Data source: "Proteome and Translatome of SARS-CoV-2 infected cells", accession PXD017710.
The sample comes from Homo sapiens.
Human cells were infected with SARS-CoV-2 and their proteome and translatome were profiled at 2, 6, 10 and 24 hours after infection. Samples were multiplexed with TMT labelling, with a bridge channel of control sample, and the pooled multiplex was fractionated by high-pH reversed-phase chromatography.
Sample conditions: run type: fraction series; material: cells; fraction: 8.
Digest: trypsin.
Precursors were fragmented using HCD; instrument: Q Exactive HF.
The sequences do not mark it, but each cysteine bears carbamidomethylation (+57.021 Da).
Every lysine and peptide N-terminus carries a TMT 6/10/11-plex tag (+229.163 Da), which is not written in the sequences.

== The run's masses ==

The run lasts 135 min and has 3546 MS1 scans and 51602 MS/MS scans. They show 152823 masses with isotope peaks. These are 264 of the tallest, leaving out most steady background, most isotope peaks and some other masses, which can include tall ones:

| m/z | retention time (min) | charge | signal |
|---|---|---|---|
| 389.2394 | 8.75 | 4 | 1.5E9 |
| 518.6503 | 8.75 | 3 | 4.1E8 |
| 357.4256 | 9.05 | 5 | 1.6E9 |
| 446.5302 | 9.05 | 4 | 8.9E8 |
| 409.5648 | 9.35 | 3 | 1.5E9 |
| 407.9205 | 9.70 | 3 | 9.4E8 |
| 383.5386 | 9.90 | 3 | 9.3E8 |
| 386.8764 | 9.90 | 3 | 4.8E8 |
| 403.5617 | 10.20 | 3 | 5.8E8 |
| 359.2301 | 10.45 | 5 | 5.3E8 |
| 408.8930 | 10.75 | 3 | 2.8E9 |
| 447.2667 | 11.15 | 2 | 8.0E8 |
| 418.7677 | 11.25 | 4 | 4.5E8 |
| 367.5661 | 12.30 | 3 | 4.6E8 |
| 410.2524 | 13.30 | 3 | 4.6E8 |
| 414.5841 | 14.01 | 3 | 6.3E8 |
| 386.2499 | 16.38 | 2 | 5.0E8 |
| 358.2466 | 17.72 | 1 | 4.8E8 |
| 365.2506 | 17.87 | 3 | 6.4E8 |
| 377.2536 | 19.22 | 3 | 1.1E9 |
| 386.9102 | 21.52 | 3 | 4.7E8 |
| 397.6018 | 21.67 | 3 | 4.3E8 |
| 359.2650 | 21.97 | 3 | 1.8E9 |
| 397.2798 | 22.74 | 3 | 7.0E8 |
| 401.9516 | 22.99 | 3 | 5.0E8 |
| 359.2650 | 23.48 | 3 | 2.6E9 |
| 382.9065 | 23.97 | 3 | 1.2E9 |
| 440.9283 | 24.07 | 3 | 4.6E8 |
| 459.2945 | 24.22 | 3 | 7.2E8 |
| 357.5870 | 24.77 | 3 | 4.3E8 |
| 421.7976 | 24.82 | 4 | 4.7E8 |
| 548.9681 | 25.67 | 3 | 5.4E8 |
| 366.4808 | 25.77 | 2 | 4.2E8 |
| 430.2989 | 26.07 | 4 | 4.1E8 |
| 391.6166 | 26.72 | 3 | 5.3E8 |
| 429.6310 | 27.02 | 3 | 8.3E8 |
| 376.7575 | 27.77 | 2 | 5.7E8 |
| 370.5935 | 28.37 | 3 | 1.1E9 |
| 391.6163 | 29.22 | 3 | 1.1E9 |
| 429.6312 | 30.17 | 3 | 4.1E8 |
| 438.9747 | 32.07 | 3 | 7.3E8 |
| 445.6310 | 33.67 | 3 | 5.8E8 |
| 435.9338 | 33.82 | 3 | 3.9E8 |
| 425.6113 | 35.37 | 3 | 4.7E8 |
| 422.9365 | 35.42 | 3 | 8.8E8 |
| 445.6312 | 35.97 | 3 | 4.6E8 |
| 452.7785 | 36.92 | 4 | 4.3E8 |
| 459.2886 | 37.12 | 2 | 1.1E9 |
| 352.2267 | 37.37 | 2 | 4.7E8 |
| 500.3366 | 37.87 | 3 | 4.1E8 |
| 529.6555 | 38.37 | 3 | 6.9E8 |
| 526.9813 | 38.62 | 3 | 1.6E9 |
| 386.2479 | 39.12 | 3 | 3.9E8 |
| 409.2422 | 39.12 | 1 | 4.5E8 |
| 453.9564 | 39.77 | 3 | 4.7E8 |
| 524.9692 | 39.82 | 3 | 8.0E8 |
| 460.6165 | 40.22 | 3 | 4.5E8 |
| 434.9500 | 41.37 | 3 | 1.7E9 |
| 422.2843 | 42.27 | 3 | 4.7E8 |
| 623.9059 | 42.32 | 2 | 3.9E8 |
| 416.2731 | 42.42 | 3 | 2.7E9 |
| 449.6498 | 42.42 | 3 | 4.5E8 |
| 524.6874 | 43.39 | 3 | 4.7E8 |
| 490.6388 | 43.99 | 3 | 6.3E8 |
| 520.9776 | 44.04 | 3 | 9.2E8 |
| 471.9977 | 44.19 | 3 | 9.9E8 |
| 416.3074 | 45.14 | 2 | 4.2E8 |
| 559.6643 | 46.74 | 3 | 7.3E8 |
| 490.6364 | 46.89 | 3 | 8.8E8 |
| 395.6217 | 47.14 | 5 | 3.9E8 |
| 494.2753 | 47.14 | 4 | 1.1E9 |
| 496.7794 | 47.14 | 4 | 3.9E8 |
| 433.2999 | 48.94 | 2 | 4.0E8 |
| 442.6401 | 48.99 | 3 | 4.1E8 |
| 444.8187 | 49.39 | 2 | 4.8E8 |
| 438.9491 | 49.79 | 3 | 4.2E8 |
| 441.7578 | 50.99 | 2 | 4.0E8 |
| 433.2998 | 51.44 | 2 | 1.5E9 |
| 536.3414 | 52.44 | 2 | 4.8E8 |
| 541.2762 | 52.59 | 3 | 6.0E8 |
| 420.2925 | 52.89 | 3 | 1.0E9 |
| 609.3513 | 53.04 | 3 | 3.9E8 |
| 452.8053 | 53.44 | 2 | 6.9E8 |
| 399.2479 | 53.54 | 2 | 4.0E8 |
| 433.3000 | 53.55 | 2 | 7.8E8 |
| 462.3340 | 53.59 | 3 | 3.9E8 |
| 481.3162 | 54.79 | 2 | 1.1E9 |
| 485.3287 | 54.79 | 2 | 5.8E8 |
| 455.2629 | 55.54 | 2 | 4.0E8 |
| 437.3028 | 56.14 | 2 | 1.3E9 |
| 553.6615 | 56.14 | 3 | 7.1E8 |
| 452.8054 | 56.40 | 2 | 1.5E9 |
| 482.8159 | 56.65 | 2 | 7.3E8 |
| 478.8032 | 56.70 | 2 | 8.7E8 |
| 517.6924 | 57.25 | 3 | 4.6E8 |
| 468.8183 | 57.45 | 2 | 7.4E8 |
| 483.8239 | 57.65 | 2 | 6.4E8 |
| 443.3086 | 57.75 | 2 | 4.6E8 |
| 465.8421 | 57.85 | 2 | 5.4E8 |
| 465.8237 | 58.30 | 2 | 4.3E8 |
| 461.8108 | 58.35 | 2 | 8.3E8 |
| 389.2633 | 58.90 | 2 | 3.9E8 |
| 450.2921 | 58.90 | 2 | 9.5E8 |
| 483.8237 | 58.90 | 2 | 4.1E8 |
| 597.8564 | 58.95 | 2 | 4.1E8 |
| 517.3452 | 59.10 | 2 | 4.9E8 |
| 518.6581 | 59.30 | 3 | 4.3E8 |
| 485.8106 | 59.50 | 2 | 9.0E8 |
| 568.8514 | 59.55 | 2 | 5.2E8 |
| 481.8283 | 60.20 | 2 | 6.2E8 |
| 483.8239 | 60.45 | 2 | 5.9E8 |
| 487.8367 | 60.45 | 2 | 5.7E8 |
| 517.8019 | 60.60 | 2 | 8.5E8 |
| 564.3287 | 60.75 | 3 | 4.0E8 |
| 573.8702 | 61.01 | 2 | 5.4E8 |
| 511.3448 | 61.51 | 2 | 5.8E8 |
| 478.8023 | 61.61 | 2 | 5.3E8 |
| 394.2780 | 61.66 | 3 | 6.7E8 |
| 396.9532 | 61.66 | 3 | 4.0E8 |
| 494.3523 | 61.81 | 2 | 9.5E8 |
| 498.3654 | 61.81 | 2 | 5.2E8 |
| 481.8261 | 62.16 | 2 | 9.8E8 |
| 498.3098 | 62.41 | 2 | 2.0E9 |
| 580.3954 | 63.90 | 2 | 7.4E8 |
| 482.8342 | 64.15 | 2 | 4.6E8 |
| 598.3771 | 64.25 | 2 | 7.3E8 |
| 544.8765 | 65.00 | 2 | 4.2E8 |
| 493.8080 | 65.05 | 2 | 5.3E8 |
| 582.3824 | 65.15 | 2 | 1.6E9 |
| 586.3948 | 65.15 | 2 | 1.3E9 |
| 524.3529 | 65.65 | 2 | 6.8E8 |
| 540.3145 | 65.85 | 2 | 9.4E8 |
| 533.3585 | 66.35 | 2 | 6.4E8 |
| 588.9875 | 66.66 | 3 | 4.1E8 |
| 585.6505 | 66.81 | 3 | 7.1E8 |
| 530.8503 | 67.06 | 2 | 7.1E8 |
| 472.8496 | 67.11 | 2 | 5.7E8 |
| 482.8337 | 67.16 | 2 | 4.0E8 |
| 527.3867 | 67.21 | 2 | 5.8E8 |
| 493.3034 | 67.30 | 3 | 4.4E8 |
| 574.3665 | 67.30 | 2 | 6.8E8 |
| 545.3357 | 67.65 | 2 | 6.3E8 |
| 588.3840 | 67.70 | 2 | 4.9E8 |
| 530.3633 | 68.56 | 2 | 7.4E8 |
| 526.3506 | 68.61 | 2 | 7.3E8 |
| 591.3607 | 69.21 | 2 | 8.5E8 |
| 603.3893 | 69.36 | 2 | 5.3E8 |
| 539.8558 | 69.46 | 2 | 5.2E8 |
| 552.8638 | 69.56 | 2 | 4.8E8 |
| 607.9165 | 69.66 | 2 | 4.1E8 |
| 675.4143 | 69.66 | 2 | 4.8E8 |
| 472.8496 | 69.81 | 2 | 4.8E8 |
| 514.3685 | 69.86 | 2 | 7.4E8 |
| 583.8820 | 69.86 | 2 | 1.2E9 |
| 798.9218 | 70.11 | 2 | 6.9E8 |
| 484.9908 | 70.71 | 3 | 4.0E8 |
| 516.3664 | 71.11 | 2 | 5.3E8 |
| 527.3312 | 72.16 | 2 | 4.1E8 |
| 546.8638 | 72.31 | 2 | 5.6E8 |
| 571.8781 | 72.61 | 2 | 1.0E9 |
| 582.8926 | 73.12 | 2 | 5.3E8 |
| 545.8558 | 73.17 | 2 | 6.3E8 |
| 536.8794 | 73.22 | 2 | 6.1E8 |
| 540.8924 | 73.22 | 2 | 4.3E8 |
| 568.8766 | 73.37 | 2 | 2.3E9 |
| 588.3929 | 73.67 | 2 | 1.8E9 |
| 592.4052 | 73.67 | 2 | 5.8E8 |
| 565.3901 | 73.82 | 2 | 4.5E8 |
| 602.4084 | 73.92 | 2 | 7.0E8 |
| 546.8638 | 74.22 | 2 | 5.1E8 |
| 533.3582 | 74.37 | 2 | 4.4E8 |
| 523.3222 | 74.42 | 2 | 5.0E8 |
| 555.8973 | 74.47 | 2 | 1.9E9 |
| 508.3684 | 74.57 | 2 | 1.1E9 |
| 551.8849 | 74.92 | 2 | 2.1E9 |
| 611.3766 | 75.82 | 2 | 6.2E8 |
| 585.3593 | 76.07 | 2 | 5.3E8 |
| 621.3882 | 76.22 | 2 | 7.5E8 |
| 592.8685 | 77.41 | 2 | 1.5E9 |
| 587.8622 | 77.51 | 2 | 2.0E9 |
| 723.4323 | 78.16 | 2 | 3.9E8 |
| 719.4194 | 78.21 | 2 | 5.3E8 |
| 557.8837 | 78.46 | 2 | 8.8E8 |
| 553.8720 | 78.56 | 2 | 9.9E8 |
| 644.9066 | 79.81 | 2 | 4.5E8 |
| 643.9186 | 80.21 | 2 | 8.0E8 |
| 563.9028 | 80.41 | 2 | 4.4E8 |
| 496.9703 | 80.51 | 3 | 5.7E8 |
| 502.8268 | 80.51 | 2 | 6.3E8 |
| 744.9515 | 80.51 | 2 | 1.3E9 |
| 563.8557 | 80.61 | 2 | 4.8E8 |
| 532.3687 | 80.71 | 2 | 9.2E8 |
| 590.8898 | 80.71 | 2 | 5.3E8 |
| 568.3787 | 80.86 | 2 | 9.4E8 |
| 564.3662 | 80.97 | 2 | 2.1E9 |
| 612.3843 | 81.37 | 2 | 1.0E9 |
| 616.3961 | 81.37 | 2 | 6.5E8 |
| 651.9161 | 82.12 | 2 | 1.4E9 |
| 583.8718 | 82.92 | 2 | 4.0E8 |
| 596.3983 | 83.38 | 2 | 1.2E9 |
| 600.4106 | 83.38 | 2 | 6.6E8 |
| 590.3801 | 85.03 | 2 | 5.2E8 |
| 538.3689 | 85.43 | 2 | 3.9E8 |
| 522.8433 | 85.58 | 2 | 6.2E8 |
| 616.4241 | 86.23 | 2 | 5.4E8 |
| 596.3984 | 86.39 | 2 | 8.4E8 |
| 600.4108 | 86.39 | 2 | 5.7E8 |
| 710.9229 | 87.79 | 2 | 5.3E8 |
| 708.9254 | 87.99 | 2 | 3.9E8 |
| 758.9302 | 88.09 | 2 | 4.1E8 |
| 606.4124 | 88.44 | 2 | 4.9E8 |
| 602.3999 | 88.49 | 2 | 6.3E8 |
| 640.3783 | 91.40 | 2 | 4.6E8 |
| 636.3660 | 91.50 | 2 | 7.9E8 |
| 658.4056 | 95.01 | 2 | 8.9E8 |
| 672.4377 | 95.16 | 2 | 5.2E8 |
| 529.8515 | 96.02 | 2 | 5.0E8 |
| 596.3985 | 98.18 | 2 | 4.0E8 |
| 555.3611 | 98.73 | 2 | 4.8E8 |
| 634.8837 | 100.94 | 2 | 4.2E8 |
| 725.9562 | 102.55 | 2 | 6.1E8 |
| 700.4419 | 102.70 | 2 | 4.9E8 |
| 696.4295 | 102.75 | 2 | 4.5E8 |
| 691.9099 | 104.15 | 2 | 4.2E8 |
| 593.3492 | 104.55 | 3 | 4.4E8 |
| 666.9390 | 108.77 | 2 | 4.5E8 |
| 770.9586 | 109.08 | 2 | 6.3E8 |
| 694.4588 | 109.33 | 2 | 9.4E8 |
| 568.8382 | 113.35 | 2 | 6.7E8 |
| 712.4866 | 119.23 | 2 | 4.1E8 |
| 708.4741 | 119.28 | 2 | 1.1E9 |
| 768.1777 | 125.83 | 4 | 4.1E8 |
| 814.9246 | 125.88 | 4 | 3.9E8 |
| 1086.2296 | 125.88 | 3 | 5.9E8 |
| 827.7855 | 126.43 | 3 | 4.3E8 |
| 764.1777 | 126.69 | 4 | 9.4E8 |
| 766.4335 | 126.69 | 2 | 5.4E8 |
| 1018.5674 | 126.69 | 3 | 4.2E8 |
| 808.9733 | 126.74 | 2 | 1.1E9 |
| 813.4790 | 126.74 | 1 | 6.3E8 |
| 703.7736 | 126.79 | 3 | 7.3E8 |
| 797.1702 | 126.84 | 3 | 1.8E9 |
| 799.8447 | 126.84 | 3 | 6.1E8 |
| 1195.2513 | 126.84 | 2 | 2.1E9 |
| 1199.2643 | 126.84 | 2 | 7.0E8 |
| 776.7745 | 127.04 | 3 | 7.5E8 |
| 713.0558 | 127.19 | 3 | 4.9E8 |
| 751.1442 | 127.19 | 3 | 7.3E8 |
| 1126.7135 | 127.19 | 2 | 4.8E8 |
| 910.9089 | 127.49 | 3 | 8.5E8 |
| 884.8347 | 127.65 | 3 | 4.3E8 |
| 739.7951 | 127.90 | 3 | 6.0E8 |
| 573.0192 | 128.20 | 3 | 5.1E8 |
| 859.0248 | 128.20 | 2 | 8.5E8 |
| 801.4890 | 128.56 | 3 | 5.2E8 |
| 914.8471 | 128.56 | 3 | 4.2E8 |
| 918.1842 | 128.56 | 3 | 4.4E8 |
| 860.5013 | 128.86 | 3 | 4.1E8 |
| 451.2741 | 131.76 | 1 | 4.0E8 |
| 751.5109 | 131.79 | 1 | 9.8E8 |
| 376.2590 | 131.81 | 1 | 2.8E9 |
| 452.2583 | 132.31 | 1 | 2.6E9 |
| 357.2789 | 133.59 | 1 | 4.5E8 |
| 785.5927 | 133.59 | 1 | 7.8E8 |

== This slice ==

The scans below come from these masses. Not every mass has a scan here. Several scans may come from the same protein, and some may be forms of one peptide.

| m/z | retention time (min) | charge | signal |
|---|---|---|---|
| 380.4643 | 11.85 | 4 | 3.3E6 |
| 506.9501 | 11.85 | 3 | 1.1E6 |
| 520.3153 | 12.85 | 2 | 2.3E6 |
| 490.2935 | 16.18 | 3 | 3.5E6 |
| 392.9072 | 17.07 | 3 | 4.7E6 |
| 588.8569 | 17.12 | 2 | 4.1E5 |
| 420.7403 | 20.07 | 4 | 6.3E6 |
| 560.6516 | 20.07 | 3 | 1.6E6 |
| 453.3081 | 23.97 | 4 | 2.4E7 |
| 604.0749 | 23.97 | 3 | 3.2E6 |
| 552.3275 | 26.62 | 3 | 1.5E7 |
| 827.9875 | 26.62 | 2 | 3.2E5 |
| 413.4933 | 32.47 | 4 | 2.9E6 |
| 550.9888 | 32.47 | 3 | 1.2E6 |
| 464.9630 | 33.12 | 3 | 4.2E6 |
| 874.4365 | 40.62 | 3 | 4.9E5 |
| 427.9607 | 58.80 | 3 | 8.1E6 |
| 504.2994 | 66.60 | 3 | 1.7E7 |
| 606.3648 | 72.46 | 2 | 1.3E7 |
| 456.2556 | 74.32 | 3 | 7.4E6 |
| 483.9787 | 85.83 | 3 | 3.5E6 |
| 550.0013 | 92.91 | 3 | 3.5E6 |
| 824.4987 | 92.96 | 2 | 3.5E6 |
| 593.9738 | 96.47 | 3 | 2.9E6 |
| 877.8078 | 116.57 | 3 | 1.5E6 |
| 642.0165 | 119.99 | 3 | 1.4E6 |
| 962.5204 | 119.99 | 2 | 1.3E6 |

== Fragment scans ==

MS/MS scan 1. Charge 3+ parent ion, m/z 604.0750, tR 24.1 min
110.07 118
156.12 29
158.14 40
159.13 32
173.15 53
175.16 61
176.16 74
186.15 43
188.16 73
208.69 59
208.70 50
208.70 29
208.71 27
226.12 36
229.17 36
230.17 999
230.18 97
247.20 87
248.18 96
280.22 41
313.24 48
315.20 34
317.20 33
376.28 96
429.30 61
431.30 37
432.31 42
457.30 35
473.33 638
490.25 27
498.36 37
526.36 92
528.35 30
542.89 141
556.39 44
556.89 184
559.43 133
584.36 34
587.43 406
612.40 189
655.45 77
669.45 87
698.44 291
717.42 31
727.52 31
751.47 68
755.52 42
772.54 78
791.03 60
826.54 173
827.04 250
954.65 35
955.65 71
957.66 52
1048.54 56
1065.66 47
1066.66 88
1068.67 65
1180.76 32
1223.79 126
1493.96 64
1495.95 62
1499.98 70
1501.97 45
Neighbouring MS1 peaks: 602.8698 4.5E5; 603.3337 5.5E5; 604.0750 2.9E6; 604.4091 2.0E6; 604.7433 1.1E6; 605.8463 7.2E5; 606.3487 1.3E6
Call: KPAKPQPK
Confidence in the match: high
Peak identities: 230.17 = tag ion, 376.28 = y1, 473.33 = y2, 526.36 = PAK internal, 528.35 = y5++, 556.89 = b4++, 559.43 = a1, 584.36 = y3-NH3, 587.43 = b1, 612.40 = y7++, 669.45 = b6++, 698.44 = y4, 727.52 = a3, 751.47 = PAKPQ internal, 755.52 = b3, 1223.79 = y7

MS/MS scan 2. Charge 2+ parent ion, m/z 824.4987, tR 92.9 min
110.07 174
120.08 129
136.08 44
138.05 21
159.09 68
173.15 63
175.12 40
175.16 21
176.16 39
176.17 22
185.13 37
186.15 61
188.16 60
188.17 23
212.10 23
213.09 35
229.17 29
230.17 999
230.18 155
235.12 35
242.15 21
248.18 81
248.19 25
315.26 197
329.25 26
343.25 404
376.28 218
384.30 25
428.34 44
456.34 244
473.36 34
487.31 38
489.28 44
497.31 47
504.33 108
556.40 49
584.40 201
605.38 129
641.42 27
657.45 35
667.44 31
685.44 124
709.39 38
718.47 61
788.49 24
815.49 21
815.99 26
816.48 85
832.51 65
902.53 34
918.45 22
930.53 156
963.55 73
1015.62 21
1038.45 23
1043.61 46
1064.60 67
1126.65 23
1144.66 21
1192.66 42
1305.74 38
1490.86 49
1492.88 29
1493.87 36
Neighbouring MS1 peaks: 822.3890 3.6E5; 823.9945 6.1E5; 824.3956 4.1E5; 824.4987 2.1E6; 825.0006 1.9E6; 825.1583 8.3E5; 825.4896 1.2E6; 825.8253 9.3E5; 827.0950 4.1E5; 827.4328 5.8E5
Call: LLQTMNLTQK
Confidence in the match: high
Peak identities: 230.17 = tag ion, 242.15 = LQ internal, 315.26 = a1, 343.25 = b1, 376.28 = y1, 428.34 = a2, 456.34 = b2, 487.31 = y2-NH3, 504.33 = y2, 556.40 = a3, 584.40 = b3, 605.38 = y3, 657.45 = a4, 667.44 = b4-H2O, 685.44 = b4, 718.47 = y4, 788.49 = a5, 815.49 = precursor-H2O++, 815.99 = precursor-NH3++, 816.48 = b5, 832.51 = y5, 902.53 = a6, 930.53 = b6, 963.55 = y6, 1015.62 = a7, 1043.61 = b7, 1064.60 = y7, 1126.65 = b8-H2O, 1144.66 = b8, 1192.66 = y8, 1305.74 = y9

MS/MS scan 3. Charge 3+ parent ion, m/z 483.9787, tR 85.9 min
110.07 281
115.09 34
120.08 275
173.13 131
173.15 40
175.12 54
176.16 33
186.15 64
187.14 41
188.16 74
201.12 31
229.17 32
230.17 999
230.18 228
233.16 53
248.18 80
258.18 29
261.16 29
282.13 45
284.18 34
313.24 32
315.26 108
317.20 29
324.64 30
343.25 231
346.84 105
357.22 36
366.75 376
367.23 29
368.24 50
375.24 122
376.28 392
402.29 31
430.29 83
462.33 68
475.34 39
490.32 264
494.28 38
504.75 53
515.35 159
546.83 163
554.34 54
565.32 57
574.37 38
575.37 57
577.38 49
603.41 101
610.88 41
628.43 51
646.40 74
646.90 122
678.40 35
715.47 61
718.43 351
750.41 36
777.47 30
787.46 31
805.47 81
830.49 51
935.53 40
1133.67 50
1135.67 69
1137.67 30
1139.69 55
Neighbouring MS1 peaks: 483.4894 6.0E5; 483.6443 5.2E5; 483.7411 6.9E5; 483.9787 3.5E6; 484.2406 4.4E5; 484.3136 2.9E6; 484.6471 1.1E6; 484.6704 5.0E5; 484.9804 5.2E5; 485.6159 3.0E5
Call: LFLDSLRK
Confidence in the match: high
Peak identities: 120.08 = imm. F, 173.13 = SL-CO internal, 201.12 = SL internal, 230.17 = tag ion, 233.16 = FL-CO internal, 258.18 = y2-NH3++, 261.16 = FL internal, 315.26 = a1, 343.25 = b1, 357.22 = SLR internal, 366.75 = y4++, 376.28 = y1, 462.33 = a2, 490.32 = b2, 515.35 = y2-NH3, 554.34 = y7++, 603.41 = b3, 628.43 = y3-NH3, 715.47 = y4-NH3, 718.43 = b4, 777.47 = a5, 787.46 = b5-H2O, 805.47 = b5, 830.49 = y5-NH3

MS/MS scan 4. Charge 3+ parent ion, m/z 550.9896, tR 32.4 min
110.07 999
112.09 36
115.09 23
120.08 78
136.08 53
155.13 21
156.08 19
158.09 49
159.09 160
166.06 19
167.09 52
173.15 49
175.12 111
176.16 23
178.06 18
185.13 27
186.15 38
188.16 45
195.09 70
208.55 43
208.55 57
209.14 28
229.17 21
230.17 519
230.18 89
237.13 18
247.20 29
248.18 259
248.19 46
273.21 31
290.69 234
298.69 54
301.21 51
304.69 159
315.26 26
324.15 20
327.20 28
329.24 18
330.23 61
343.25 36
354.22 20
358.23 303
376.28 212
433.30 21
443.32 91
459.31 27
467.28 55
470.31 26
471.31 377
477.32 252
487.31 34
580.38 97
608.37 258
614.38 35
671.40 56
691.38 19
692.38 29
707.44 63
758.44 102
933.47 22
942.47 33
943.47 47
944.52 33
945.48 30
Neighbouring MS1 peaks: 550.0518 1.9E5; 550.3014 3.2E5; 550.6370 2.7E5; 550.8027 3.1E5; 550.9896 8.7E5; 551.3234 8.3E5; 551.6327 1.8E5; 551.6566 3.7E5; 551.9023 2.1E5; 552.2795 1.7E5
Call: QIHVWSGHTK
Confidence in the match: high
Peak identities: 110.07 = imm. H, 159.09 = imm. W, 167.09 = GH-CO internal, 195.09 = GH internal, 209.14 = HV-CO internal, 230.17 = tag ion, 237.13 = HV internal, 298.69 = y3-H2O++, 304.69 = b3++, 327.20 = y4-H2O++, 330.23 = a1, 354.22 = b4++, 358.23 = b1, 376.28 = y1, 443.32 = a2, 459.31 = y2-H2O, 471.31 = b2, 477.32 = y2, 580.38 = a3, 608.37 = b3, 614.38 = y3, 671.40 = y4, 707.44 = b4, 758.44 = y5, 944.52 = y6

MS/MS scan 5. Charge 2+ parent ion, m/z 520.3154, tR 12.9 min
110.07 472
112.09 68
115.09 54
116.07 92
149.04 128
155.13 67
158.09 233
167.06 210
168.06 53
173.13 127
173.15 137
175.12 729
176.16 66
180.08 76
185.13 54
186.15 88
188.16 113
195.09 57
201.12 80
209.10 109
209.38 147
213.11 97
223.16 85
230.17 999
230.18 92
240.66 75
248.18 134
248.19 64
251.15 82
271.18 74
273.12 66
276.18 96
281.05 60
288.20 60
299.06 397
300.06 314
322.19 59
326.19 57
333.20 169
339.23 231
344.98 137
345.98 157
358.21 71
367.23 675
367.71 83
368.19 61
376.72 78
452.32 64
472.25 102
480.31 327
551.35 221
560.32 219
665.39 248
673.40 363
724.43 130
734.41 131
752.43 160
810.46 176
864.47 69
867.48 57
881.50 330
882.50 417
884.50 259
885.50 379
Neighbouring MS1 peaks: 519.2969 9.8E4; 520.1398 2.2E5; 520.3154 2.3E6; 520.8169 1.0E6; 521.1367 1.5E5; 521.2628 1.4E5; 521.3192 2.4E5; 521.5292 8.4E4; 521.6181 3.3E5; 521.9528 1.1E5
Call: HIANSIR
Confidence in the match: high
Peak identities: 110.07 = imm. H, 112.09 = imm. R-NH3, 158.09 = y1-NH3, 173.13 = SI-CO internal, 175.12 = y1, 185.13 = IA internal, 201.12 = SI internal, 230.17 = tag ion, 271.18 = y2-NH3, 273.12 = ANS internal, 288.20 = y2, 333.20 = b4++, 339.23 = a1, 358.21 = y3-NH3, 367.23 = b1, 367.71 = b5-H2O++, 376.72 = b5++, 452.32 = a2, 472.25 = y4-NH3, 480.31 = b2, 551.35 = b3, 560.32 = y5, 665.39 = b4, 673.40 = y6, 724.43 = a5, 734.41 = b5-H2O, 752.43 = b5

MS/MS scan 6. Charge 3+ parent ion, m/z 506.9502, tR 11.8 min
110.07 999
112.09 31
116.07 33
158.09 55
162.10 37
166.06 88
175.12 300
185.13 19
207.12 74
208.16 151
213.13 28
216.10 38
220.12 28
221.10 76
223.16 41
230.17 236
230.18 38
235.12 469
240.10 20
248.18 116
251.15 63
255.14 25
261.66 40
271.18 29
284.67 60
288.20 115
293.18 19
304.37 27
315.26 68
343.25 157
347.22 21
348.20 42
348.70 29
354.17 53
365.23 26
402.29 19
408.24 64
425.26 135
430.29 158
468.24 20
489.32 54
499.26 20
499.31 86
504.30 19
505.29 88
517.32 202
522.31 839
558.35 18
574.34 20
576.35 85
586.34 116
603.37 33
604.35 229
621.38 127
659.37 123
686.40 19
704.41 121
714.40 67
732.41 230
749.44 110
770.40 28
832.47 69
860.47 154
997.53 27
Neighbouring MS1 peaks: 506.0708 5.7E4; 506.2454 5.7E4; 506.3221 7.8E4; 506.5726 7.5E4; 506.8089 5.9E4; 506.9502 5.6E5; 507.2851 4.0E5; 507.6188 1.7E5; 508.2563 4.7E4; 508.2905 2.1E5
Call: ISSSQQHPHLR
Confidence in the match: high
Peak identities: 110.07 = imm. H, 112.09 = imm. R-NH3, 158.09 = y1-NH3, 175.12 = y1, 207.12 = HP-CO internal, 213.13 = y3++, 216.10 = SQ internal, 223.16 = HL-CO internal, 230.17 = tag ion, 235.12 = HP internal, 251.15 = HL internal, 261.66 = y4++, 271.18 = y2-NH3, 288.20 = y2, 315.26 = a1, 343.25 = b1, 348.20 = PHL internal, 402.29 = a2, 408.24 = y3-NH3, 425.26 = y3, 430.29 = b2, 489.32 = a3, 499.26 = b7++, 499.31 = b3-H2O, 504.30 = y4-H2O, 505.29 = y4-NH3, 517.32 = b3, 522.31 = y4, 576.35 = a4, 586.34 = b4-H2O, 604.35 = b4, 659.37 = y5, 704.41 = a5, 714.40 = b5-H2O, 732.41 = b5, 770.40 = y6-NH3, 832.47 = a6, 860.47 = b6, 997.53 = b7

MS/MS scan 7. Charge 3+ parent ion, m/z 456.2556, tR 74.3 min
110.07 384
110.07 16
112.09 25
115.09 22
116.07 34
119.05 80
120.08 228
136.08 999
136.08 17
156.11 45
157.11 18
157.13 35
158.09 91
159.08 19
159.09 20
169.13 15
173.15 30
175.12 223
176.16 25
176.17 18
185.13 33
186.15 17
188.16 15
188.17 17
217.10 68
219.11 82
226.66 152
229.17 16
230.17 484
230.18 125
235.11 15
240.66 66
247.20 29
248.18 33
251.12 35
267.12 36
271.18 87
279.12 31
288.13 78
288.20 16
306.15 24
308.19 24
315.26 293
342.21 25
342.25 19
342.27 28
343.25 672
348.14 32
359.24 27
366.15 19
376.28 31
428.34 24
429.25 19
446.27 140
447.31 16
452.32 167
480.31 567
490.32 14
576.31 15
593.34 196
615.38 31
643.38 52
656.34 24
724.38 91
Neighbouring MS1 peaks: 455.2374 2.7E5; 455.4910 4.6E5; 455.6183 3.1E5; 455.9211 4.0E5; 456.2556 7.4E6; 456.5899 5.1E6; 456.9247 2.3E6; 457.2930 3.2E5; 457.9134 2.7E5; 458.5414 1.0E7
Call: LHYMFSALR
Confidence in the match: high
Peak identities: 110.07 = imm. H, 112.09 = imm. R-NH3, 120.08 = imm. F, 136.08 = imm. Y, 157.11 = y1-H2O, 157.13 = AL-CO internal, 158.09 = y1-NH3, 159.08 = SA internal, 175.12 = y1, 185.13 = AL internal, 217.10 = FS-H2O internal, 230.17 = tag ion, 235.11 = FS internal, 240.66 = b2++, 251.12 = MF-CO internal, 271.18 = y2-NH3, 279.12 = MF internal, 288.13 = FSA-H2O internal, 288.20 = y2, 306.15 = FSA internal, 315.26 = a1, 342.21 = y3-NH3, 343.25 = b1, 348.14 = MFS-H2O internal, 359.24 = y3, 366.15 = MFS internal, 429.25 = y4-NH3, 446.27 = y4, 452.32 = a2, 480.31 = b2, 576.31 = y5-NH3, 593.34 = y5, 615.38 = a3, 643.38 = b3, 724.38 = y6

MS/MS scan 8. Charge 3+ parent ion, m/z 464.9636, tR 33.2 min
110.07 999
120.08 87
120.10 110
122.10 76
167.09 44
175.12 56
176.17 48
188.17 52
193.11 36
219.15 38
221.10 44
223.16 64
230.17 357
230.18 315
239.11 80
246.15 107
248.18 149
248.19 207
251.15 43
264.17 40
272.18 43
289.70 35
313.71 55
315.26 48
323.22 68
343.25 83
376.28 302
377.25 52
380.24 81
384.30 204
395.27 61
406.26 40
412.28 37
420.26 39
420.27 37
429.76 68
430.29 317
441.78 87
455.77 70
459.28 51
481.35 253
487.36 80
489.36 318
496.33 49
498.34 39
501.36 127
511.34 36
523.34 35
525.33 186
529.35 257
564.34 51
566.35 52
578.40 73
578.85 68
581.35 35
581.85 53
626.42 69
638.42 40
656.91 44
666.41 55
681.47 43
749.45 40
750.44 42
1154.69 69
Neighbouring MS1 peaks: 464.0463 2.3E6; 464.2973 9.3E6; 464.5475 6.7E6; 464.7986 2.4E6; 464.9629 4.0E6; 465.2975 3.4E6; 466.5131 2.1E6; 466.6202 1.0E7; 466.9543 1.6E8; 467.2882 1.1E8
Call: LSVHTHLK
Confidence in the match: high
Peak identities: 110.07 = imm. H, 221.10 = HT-H2O internal, 223.16 = HL-CO internal, 230.17 = tag ion, 239.11 = HT internal, 251.15 = HL internal, 313.71 = y3++, 315.26 = a1, 343.25 = b1, 376.28 = y1, 412.28 = b2-H2O, 430.29 = b2, 459.28 = precursor-NH3+++, 489.36 = y2, 501.36 = a3, 511.34 = b3-H2O, 529.35 = b3, 626.42 = y3, 638.42 = a4, 666.41 = b4, 749.45 = b5-H2O

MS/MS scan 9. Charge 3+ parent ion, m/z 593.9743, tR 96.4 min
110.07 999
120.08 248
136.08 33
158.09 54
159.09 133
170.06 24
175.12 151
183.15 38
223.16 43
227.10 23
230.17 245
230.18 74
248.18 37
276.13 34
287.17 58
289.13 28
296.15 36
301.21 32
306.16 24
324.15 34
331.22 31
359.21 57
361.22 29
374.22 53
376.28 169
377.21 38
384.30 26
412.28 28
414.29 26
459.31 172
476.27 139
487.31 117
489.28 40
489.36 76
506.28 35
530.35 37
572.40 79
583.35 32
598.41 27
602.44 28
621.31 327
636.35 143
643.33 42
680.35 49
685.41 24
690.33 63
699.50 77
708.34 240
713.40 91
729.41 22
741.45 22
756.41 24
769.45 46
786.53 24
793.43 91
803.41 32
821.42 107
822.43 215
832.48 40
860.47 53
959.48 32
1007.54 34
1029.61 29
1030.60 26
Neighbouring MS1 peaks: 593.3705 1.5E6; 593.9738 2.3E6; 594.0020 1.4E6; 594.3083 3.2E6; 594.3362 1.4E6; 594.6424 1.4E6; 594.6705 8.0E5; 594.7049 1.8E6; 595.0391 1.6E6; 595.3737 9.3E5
Call: EFDSLHWFQSVR
Confidence in the match: high
Peak identities: 110.07 = imm. H, 120.08 = imm. F, 158.09 = y1-NH3, 159.09 = imm. W, 175.12 = y1, 230.17 = tag ion, 276.13 = FQ internal, 296.15 = HW-CO internal, 324.15 = HW internal, 331.22 = a1, 359.21 = b1, 361.22 = y3, 489.28 = y4, 506.28 = b2, 621.31 = b3, 636.35 = y5, 680.35 = a4, 690.33 = b4-H2O, 708.34 = b4, 793.43 = a5, 821.42 = b5, 822.43 = y6, 959.48 = y7

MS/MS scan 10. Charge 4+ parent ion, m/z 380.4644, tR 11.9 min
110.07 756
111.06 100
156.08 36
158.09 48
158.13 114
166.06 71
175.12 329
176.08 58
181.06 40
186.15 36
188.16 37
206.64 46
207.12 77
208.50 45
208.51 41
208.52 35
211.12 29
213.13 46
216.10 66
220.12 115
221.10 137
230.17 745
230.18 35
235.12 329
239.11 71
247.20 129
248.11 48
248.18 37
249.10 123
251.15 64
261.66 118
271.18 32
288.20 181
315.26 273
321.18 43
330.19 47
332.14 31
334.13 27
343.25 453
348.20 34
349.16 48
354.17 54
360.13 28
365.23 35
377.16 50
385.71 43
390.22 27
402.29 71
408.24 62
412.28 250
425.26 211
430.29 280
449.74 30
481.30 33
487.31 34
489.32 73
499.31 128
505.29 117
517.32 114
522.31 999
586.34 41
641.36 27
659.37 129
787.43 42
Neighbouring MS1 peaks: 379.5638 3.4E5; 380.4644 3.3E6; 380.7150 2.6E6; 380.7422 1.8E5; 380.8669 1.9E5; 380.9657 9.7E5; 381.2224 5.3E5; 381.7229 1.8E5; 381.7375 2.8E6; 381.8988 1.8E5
Same neutral mass as scan 6, in a different charge state and at about the same time. Shared peaks include that scan's b3, y1, y2, y3, y3++, y4, y4++ and y5.
Call: ISSSQQHPHLR
Confidence in the match: high
Peak identities: 110.07 = imm. H, 158.09 = y1-NH3, 175.12 = y1, 207.12 = HP-CO internal, 213.13 = y3++, 216.10 = SQ internal, 230.17 = tag ion, 235.12 = HP internal, 251.15 = HL internal, 261.66 = y4++, 271.18 = y2-NH3, 288.20 = y2, 315.26 = a1, 330.19 = y5++, 343.25 = b1, 348.20 = PHL internal, 385.71 = y6-NH3++, 402.29 = a2, 408.24 = y3-NH3, 412.28 = b2-H2O, 425.26 = y3, 430.29 = b2, 449.74 = y7-NH3++, 489.32 = a3, 499.31 = b3-H2O, 505.29 = y4-NH3, 517.32 = b3, 522.31 = y4, 586.34 = b4-H2O, 659.37 = y5, 787.43 = y6

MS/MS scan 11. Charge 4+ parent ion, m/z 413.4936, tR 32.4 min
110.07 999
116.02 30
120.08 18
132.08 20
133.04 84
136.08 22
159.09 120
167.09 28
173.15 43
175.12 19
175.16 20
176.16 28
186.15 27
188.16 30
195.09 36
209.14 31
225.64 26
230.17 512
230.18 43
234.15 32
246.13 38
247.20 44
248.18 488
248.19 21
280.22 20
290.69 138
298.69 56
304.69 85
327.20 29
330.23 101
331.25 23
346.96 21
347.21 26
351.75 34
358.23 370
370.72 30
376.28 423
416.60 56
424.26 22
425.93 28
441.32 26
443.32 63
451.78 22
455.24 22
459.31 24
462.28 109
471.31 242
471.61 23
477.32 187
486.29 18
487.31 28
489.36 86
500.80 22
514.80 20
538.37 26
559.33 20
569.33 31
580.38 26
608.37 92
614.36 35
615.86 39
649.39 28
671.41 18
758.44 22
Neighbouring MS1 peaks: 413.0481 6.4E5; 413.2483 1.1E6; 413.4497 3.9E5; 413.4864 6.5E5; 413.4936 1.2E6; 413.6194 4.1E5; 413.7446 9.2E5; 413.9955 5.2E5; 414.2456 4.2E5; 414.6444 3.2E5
The same neutral mass as scan 4, in a different charge state and at about the same time. Shared peaks include that scan's b1, b2, b3, b3++, y1, y2, y4 and y5.
Call: QIHVWSGHTK
Confidence in the match: high
Peak identities: 110.07 = imm. H, 159.09 = imm. W, 167.09 = GH-CO internal, 195.09 = GH internal, 230.17 = tag ion, 298.69 = y3-H2O++, 304.69 = b3++, 327.20 = y4-H2O++, 330.23 = a1, 358.23 = b1, 370.72 = y5-H2O++, 376.28 = y1, 443.32 = a2, 459.31 = y2-H2O, 471.31 = b2, 477.32 = y2, 580.38 = a3, 608.37 = b3, 671.41 = y4, 758.44 = y5

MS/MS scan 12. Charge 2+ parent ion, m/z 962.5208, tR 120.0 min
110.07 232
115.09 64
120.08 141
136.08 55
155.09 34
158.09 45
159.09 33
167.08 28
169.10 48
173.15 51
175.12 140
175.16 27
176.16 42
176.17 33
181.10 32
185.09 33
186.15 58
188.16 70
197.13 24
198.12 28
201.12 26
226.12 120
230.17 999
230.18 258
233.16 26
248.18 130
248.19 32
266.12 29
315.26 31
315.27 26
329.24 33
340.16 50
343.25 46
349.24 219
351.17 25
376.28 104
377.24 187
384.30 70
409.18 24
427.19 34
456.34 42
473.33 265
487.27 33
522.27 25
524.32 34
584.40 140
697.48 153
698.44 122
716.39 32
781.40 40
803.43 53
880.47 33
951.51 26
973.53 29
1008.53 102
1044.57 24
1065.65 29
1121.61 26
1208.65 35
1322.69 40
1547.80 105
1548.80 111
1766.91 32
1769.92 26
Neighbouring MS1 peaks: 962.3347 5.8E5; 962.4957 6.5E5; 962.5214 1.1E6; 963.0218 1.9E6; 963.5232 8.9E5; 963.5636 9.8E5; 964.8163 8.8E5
Call: FPQNSIGAVGSAMFLR
Confidence in the match: high
Peak identities: 120.08 = imm. F, 158.09 = y1-NH3, 175.12 = y1, 230.17 = tag ion, 340.16 = PQN internal, 349.24 = a1, 377.24 = b1, 427.19 = PQNS internal, 716.39 = b4, 781.40 = y7, 803.43 = b5, 880.47 = y8, 951.51 = y9, 973.53 = b7, 1008.53 = y10, 1044.57 = b8, 1121.61 = y11, 1208.65 = y12, 1322.69 = y13, 1547.80 = y15, 1548.80 = y15 isotope

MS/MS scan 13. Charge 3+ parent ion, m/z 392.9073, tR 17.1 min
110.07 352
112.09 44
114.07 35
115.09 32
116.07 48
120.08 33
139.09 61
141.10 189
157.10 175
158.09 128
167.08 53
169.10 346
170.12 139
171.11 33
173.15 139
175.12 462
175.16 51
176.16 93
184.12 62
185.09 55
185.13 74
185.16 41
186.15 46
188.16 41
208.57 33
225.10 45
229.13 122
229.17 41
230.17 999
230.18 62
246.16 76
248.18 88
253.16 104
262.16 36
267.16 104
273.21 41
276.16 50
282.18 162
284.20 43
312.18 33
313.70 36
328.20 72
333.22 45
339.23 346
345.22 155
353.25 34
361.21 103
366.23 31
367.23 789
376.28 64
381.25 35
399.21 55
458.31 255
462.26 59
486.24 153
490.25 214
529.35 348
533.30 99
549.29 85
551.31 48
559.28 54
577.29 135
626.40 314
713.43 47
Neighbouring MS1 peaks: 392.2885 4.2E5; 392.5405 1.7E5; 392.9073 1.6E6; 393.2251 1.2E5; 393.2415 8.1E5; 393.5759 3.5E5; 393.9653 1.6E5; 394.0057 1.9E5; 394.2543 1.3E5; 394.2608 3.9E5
Call: HPSPAIVAR
Confidence in the match: high
Peak identities: 110.07 = imm. H, 112.09 = imm. R-NH3, 141.10 = PA-CO internal, 157.10 = PS-CO internal, 158.09 = y1-NH3, 167.08 = PS-H2O internal, 169.10 = PA internal, 171.11 = VA internal, 175.12 = y1, 184.12 = b1++, 185.09 = PS internal, 185.13 = AI internal, 229.13 = y2-NH3, 230.17 = tag ion, 246.16 = y2, 267.16 = b3-H2O++, 276.16 = b3++, 282.18 = PAI internal, 284.20 = AIV internal, 313.70 = y6++, 328.20 = y3-NH3, 339.23 = a1, 345.22 = y3, 367.23 = b1, 381.25 = PAIV internal, 458.31 = y4, 529.35 = y5, 533.30 = b3-H2O, 551.31 = b3, 626.40 = y6, 713.43 = y7

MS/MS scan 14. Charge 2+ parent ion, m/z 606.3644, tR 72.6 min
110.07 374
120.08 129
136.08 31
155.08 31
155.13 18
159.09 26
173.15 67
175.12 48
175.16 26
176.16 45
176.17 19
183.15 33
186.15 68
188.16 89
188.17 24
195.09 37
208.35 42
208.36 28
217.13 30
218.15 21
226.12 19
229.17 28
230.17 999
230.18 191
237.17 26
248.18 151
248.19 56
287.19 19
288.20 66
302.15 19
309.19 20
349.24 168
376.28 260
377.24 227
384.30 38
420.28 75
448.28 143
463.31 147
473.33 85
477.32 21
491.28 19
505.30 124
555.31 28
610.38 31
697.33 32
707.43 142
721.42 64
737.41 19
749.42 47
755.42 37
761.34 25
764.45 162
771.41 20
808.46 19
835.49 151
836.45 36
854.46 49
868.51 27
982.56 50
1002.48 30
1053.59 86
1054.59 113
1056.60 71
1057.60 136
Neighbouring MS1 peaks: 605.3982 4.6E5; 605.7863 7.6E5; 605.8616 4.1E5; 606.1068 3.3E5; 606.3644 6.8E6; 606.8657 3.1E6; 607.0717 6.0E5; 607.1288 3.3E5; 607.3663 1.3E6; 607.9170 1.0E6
Call: FAGPFSK
Confidence in the match: high
Peak identities: 120.08 = imm. F, 226.12 = AGP internal, 230.17 = tag ion, 302.15 = GPF internal, 349.24 = a1, 376.28 = y1, 377.24 = b1, 420.28 = a2, 448.28 = b2, 463.31 = y2, 505.30 = b3, 610.38 = y3, 707.43 = y4, 721.42 = a5, 749.42 = b5, 764.45 = y5, 808.46 = a6, 835.49 = y6, 836.45 = b6

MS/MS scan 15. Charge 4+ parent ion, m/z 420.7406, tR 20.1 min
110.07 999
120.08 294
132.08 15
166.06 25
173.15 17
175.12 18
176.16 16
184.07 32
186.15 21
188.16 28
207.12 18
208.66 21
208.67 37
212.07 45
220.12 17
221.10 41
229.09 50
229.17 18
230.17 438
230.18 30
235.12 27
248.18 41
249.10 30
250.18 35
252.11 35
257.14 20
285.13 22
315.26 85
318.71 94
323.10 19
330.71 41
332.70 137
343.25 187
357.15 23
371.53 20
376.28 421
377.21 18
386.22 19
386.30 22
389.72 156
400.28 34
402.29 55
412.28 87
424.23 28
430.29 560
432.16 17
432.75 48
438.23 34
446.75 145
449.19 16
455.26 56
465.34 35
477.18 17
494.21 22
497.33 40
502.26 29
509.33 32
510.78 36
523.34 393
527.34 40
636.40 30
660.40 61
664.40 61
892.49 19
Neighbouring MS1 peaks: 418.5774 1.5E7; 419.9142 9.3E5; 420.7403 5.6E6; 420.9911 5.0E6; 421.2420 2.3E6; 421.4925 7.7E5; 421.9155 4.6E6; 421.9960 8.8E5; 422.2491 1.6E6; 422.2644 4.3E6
Call: ISPHNNQHFK
Confidence in the match: high
Peak identities: 110.07 = imm. H, 120.08 = imm. F, 207.12 = PH-CO internal, 229.09 = NN internal, 230.17 = tag ion, 235.12 = PH internal, 252.11 = HN internal, 257.14 = HF-CO internal, 285.13 = HF internal, 315.26 = a1, 330.71 = y3++, 332.70 = b4++, 343.25 = b1, 357.15 = NNQ internal, 376.28 = y1, 386.22 = y4-NH3++, 389.72 = b5++, 402.29 = a2, 412.28 = b2-H2O, 430.29 = b2, 438.23 = b6-NH3++, 446.75 = b6++, 494.21 = HNNQ internal, 502.26 = b7-NH3++, 509.33 = b3-H2O, 510.78 = b7++, 523.34 = y2, 527.34 = b3, 636.40 = a4, 660.40 = y3, 664.40 = b4, 892.49 = b6

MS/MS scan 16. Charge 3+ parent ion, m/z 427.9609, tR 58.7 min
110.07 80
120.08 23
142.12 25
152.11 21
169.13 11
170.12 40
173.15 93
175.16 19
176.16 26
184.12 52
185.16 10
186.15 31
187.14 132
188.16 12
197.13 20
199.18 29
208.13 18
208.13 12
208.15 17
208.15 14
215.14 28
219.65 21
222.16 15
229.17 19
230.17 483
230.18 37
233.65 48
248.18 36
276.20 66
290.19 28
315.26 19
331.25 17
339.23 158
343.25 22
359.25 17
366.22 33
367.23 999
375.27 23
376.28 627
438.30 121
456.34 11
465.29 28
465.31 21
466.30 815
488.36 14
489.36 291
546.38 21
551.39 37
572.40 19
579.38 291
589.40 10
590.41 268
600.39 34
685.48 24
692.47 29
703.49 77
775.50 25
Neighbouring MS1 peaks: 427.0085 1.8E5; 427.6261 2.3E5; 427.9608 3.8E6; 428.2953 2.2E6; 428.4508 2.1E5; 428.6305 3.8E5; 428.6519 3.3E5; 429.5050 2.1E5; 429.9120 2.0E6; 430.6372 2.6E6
Call: HVLLTLK
Confidence in the match: medium
Lower-ranked matches: HVLLTIK, very low
Peak identities, taking the likeliest candidate: 110.07 = imm. H, 184.12 = b1++, 187.14 = LT-CO internal, 197.13 = LT-H2O internal, 215.14 = LT internal, 230.17 = tag ion, 233.65 = b2++, 290.19 = b3++, 339.23 = a1, 359.25 = y1-NH3, 367.23 = b1, 376.28 = y1, 438.30 = a2, 466.30 = b2, 489.36 = y2, 551.39 = a3, 572.40 = y3-H2O, 579.38 = b3, 590.41 = y3, 685.48 = y4-H2O, 692.47 = b4, 703.49 = y4, 775.50 = b5-H2O

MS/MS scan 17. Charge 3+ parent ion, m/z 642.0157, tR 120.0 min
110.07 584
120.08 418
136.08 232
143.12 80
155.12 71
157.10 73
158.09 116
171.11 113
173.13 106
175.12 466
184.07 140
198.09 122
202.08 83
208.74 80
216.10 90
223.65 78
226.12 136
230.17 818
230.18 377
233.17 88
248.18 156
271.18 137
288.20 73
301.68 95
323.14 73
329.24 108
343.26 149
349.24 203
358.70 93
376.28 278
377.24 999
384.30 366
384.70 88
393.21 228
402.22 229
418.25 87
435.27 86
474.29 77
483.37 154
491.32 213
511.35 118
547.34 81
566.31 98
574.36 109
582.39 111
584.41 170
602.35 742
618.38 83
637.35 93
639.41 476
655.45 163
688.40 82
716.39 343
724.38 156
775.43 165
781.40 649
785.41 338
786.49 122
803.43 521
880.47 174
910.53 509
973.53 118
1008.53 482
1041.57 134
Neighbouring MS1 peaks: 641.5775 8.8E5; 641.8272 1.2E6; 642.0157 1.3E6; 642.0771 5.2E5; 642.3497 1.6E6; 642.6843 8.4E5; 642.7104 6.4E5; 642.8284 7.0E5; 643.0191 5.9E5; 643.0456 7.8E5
Same neutral mass as scan 12, in a different charge state and at about the same time. The peaks in common include that scan's b1, b4, b5, b7, y1, y7, y8 and y10.
Call: FPQNSIGAVGSAMFLR
Confidence in the match: high
Peak identities: 120.08 = imm. F, 143.12 = IG-CO internal, 157.10 = VG internal, 158.09 = y1-NH3, 171.11 = IG internal, 175.12 = y1, 184.07 = NS-H2O internal, 198.09 = GSA-H2O internal, 202.08 = NS internal, 216.10 = GSA internal, 226.12 = PQ internal, 230.17 = tag ion, 271.18 = y2-NH3, 288.20 = y2, 349.24 = a1, 377.24 = b1, 418.25 = y3-NH3, 435.27 = y3, 474.29 = b2, 566.31 = y4, 574.36 = a3, 602.35 = b3, 637.35 = y5, 688.40 = a4, 716.39 = b4, 724.38 = y6, 775.43 = a5, 781.40 = y7, 785.41 = b5-H2O, 803.43 = b5, 880.47 = y8, 973.53 = b7, 1008.53 = y10

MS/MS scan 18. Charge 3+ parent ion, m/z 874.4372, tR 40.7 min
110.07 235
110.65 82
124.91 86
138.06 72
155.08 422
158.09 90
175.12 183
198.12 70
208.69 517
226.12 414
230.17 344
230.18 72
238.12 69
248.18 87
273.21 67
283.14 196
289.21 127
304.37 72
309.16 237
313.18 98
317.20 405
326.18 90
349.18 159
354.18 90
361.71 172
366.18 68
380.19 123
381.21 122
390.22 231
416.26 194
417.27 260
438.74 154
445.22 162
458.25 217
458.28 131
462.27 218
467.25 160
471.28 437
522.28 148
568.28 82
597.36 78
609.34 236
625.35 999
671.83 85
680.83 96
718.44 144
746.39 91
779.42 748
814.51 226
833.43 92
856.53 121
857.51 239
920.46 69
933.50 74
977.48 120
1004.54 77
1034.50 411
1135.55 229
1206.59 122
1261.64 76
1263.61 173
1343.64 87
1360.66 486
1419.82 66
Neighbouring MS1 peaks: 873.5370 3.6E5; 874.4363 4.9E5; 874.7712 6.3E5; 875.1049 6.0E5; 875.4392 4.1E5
Call: SPGPGPGPGAGAEPGATGGSSHFISSR
Confidence in the match: high
Peak identities: 110.07 = imm. H, 155.08 = PG internal, 158.09 = y1-NH3, 175.12 = y1, 226.12 = PGA internal, 230.17 = tag ion, 283.14 = GPGA internal, 289.21 = a1, 309.16 = PGPG internal, 317.20 = b1, 349.18 = y3, 354.18 = PGAGA internal, 380.19 = PGPGA internal, 462.27 = y4, 471.28 = b3, 568.28 = y11++, 597.36 = a5, 609.34 = y5, 625.35 = b5, 671.83 = y14-H2O++, 680.83 = y14++, 746.39 = y6, 779.42 = b7, 833.43 = y7, 920.46 = y8, 933.50 = b9, 977.48 = y9, 1004.54 = b10, 1034.50 = y10, 1135.55 = y11, 1206.59 = y12, 1261.64 = b13, 1263.61 = y13, 1343.64 = y14-NH3, 1360.66 = y14

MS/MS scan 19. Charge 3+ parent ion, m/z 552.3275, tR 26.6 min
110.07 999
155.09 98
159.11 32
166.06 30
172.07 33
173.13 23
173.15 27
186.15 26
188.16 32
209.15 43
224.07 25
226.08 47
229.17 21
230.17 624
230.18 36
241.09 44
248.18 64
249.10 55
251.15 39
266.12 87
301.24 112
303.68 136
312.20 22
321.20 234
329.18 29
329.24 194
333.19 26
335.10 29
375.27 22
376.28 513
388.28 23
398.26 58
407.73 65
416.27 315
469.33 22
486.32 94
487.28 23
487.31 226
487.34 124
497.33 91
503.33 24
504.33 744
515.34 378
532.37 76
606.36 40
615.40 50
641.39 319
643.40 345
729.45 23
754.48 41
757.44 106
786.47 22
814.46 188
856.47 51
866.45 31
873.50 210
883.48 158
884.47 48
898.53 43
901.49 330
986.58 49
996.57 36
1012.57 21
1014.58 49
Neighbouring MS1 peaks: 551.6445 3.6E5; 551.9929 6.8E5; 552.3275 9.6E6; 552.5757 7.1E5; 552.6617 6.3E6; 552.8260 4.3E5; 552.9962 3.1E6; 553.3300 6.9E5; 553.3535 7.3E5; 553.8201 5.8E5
Call: VSVQNGSIHQK
Confidence in the match: high
Peak identities: 110.07 = imm. H, 172.07 = NG internal, 230.17 = tag ion, 251.15 = IH internal, 266.12 = HQ internal, 301.24 = a1, 321.20 = y3++, 329.24 = b1, 376.28 = y1, 388.28 = a2, 398.26 = b2-H2O, 416.27 = b2, 486.32 = y2-H2O, 487.31 = y2-NH3, 487.34 = a3, 497.33 = b3-H2O, 504.33 = y2, 515.34 = b3, 615.40 = a4, 641.39 = y3, 643.40 = b4, 729.45 = a5, 754.48 = y4, 757.44 = b5, 786.47 = a6, 814.46 = b6, 873.50 = a7, 883.48 = b7-H2O, 884.47 = b7-NH3, 898.53 = y6, 901.49 = b7, 986.58 = a8, 996.57 = b8-H2O, 1012.57 = y7, 1014.58 = b8

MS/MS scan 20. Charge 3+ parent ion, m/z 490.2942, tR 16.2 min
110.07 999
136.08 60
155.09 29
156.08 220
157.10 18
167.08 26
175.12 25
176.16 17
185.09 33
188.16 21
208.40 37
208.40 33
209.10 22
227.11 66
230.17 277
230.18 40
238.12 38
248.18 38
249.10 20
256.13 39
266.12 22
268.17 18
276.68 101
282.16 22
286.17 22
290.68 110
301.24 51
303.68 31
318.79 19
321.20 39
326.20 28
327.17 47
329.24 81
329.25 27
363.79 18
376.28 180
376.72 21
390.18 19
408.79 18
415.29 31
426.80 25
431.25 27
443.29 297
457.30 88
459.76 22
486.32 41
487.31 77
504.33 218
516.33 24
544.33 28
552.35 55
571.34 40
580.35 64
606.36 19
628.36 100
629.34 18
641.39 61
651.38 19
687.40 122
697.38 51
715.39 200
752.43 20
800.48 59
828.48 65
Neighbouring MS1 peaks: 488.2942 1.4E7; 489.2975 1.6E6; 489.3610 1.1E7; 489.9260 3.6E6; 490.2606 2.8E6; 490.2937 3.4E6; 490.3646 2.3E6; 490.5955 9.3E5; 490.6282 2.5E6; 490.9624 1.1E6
Against scan 19, this peptide measures about 186.10 Da lighter. Shared peaks include scan 19's b1, y1, y2, y3 and y3++. Moved by the same mass: that scan's b4 to 457.30 (b2 here), b5 to 571.34 (b3 here), b6 to 628.36 (b4 here), b7 to 715.39 (b5 here), b8 to 828.48 (b6 here).
Call: VQNGSIHQK
Confidence in the match: low
Lower-ranked matches: VQNGSLHQK, very low
Peak identities, taking the likeliest candidate: 110.07 = imm. H, 230.17 = tag ion, 266.12 = HQ internal, 301.24 = a1, 321.20 = y3++, 329.24 = b1, 376.28 = y1, 457.30 = b2, 486.32 = y2-H2O, 487.31 = y2-NH3, 504.33 = y2, 571.34 = b3, 628.36 = b4, 641.39 = y3, 687.40 = a5, 697.38 = b5-H2O, 715.39 = b5, 800.48 = a6, 828.48 = b6

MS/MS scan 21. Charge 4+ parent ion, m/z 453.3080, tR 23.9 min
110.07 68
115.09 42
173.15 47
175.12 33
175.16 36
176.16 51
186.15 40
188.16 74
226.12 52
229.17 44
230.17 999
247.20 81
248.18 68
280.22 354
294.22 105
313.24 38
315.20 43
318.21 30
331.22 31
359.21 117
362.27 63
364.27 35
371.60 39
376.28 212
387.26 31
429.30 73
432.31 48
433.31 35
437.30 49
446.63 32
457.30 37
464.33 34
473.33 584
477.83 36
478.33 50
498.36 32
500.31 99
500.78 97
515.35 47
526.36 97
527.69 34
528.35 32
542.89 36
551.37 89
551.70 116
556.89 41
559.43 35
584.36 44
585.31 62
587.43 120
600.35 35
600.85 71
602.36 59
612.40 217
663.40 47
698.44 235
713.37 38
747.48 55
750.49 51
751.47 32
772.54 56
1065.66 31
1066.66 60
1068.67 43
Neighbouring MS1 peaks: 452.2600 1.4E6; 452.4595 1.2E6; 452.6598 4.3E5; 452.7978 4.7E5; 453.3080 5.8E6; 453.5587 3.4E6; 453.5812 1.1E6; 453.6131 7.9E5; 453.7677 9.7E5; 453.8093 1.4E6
The same neutral mass as scan 1, in a different charge state and at about the same time. Shared peaks include scan 1's b1, b4++, y1, y2, y4, y5++ and y7++.
Call: KPAKPQPK
Confidence in the match: high
Peak identities: 230.17 = tag ion, 294.22 = b1++, 371.60 = b4+++, 376.28 = y1, 446.63 = b6+++, 473.33 = y2, 526.36 = PAK internal, 528.35 = y5++, 556.89 = b4++, 559.43 = a1, 584.36 = y3-NH3, 587.43 = b1, 612.40 = y7++, 698.44 = y4, 751.47 = PAKPQ internal

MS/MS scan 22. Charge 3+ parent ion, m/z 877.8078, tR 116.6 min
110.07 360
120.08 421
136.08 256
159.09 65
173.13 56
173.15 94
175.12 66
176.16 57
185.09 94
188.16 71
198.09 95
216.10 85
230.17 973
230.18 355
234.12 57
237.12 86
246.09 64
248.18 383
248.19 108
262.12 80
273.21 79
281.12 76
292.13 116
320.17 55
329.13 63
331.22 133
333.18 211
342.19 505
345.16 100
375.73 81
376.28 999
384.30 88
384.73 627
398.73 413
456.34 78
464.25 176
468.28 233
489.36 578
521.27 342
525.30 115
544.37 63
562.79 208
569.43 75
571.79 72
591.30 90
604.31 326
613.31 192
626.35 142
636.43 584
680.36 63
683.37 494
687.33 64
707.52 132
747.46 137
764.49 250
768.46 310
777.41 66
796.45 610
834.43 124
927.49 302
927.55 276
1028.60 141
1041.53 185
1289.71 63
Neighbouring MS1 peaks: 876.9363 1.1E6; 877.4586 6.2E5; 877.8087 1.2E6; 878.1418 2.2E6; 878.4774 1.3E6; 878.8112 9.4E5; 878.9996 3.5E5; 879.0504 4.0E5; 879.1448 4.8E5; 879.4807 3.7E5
Call: THGTGIMNTTVNFTYQFLK
Confidence in the match: high
Peak identities: 110.07 = imm. H, 120.08 = imm. F, 136.08 = imm. Y, 198.09 = NT-H2O internal, 216.10 = NT internal, 230.17 = tag ion, 234.12 = NF-CO internal, 246.09 = MN internal, 262.12 = NF internal, 292.13 = YQ internal, 331.22 = b1, 333.18 = b5-H2O++, 342.19 = b5++, 376.28 = y1, 398.73 = b6++, 464.25 = b7++, 468.28 = b2, 489.36 = y2, 521.27 = b8++, 525.30 = b3, 562.79 = b9-H2O++, 571.79 = b9++, 613.31 = b10-H2O++, 626.35 = b4, 636.43 = y3, 683.37 = b5, 747.46 = y4-NH3, 764.49 = y4, 768.46 = a6, 796.45 = b6, 927.49 = b7, 927.55 = y5, 1028.60 = y6, 1041.53 = b8, 1289.71 = y8

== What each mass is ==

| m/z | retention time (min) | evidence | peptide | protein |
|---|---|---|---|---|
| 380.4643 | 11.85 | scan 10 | ISSSQQHPHLR | NF1 |
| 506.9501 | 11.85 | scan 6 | ISSSQQHPHLR | NF1 |
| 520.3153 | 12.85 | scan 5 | HIANSIR | WASHC4 |
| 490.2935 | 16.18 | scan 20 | VQNGSIHQK (I or L uncertain) | YTHDF3 (or a close relative) |
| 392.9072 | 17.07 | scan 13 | HPSPAIVAR | NF1 |
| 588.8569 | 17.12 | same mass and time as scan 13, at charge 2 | HPSPAIVAR | NF1 |
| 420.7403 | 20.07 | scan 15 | ISPHNNQHFK | NF1 |
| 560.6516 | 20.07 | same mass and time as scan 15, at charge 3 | ISPHNNQHFK | NF1 |
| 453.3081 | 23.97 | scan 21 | KPAKPQPK | YTHDF3 (or a close relative) |
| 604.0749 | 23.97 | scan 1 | KPAKPQPK | YTHDF3 (or a close relative) |
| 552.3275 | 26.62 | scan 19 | VSVQNGSIHQK | YTHDF3 |
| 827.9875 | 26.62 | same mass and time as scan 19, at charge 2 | VSVQNGSIHQK | YTHDF3 |
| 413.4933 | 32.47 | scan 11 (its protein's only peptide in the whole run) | QIHVWSGHTK | CDC40 (rests on one peptide) |
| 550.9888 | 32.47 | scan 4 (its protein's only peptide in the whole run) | QIHVWSGHTK | CDC40 (rests on one peptide) |
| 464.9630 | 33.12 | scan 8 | LSVHTHLK | WASHC4 |
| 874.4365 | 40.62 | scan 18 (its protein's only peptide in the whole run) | SPGPGPGPGAGAEPGATGGSSHFISSR | ATAD2B (rests on one peptide) |
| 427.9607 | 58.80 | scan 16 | HVLLTLK (I or L uncertain) | NF1 (or a close relative) |
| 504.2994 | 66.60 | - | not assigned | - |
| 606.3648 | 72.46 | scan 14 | FAGPFSK | NF1 |
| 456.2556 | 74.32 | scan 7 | LHYMFSALR | WASHC4 |
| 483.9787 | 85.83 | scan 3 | LFLDSLRK | NF1 |
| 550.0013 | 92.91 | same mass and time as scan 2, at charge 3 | LLQTMNLTQK | WASHC4 |
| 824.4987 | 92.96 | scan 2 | LLQTMNLTQK | WASHC4 |
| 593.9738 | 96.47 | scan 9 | EFDSLHWFQSVR | WASHC4 |
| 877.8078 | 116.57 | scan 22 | THGTGIMNTTVNFTYQFLK | WASHC4 |
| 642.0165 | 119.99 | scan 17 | FPQNSIGAVGSAMFLR | NF1 |
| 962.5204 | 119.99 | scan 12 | FPQNSIGAVGSAMFLR | NF1 |

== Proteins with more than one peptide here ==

- Scans 1, 19, 20 and 21: 3 peptides of YTH domain-containing family protein 3 (YTHDF3, Q7Z739). These scans cover residues 17-27 and 244-251 of its 585 residues. 2 of the peptides could also come from a close relative.
- Scans 2, 5, 7, 8, 9 and 22: 6 peptides of WASH complex subunit 4 (WASHC4, Q2M389). These scans cover residues 630-638, 686-693, 822-847, 1066-1077 and 1102-1111 of its 1173 residues.
- Scans 3, 6, 10, 12, 13, 14, 15, 16 and 17: 7 peptides of Neurofibromin (NF1, P21359). These scans cover residues 298-305, 386-395, 1397-1412, 1626-1632, 2400-2408, 2584-2594 and 2714-2720 of its 2839 residues. 1 of the peptides could also come from a close relative.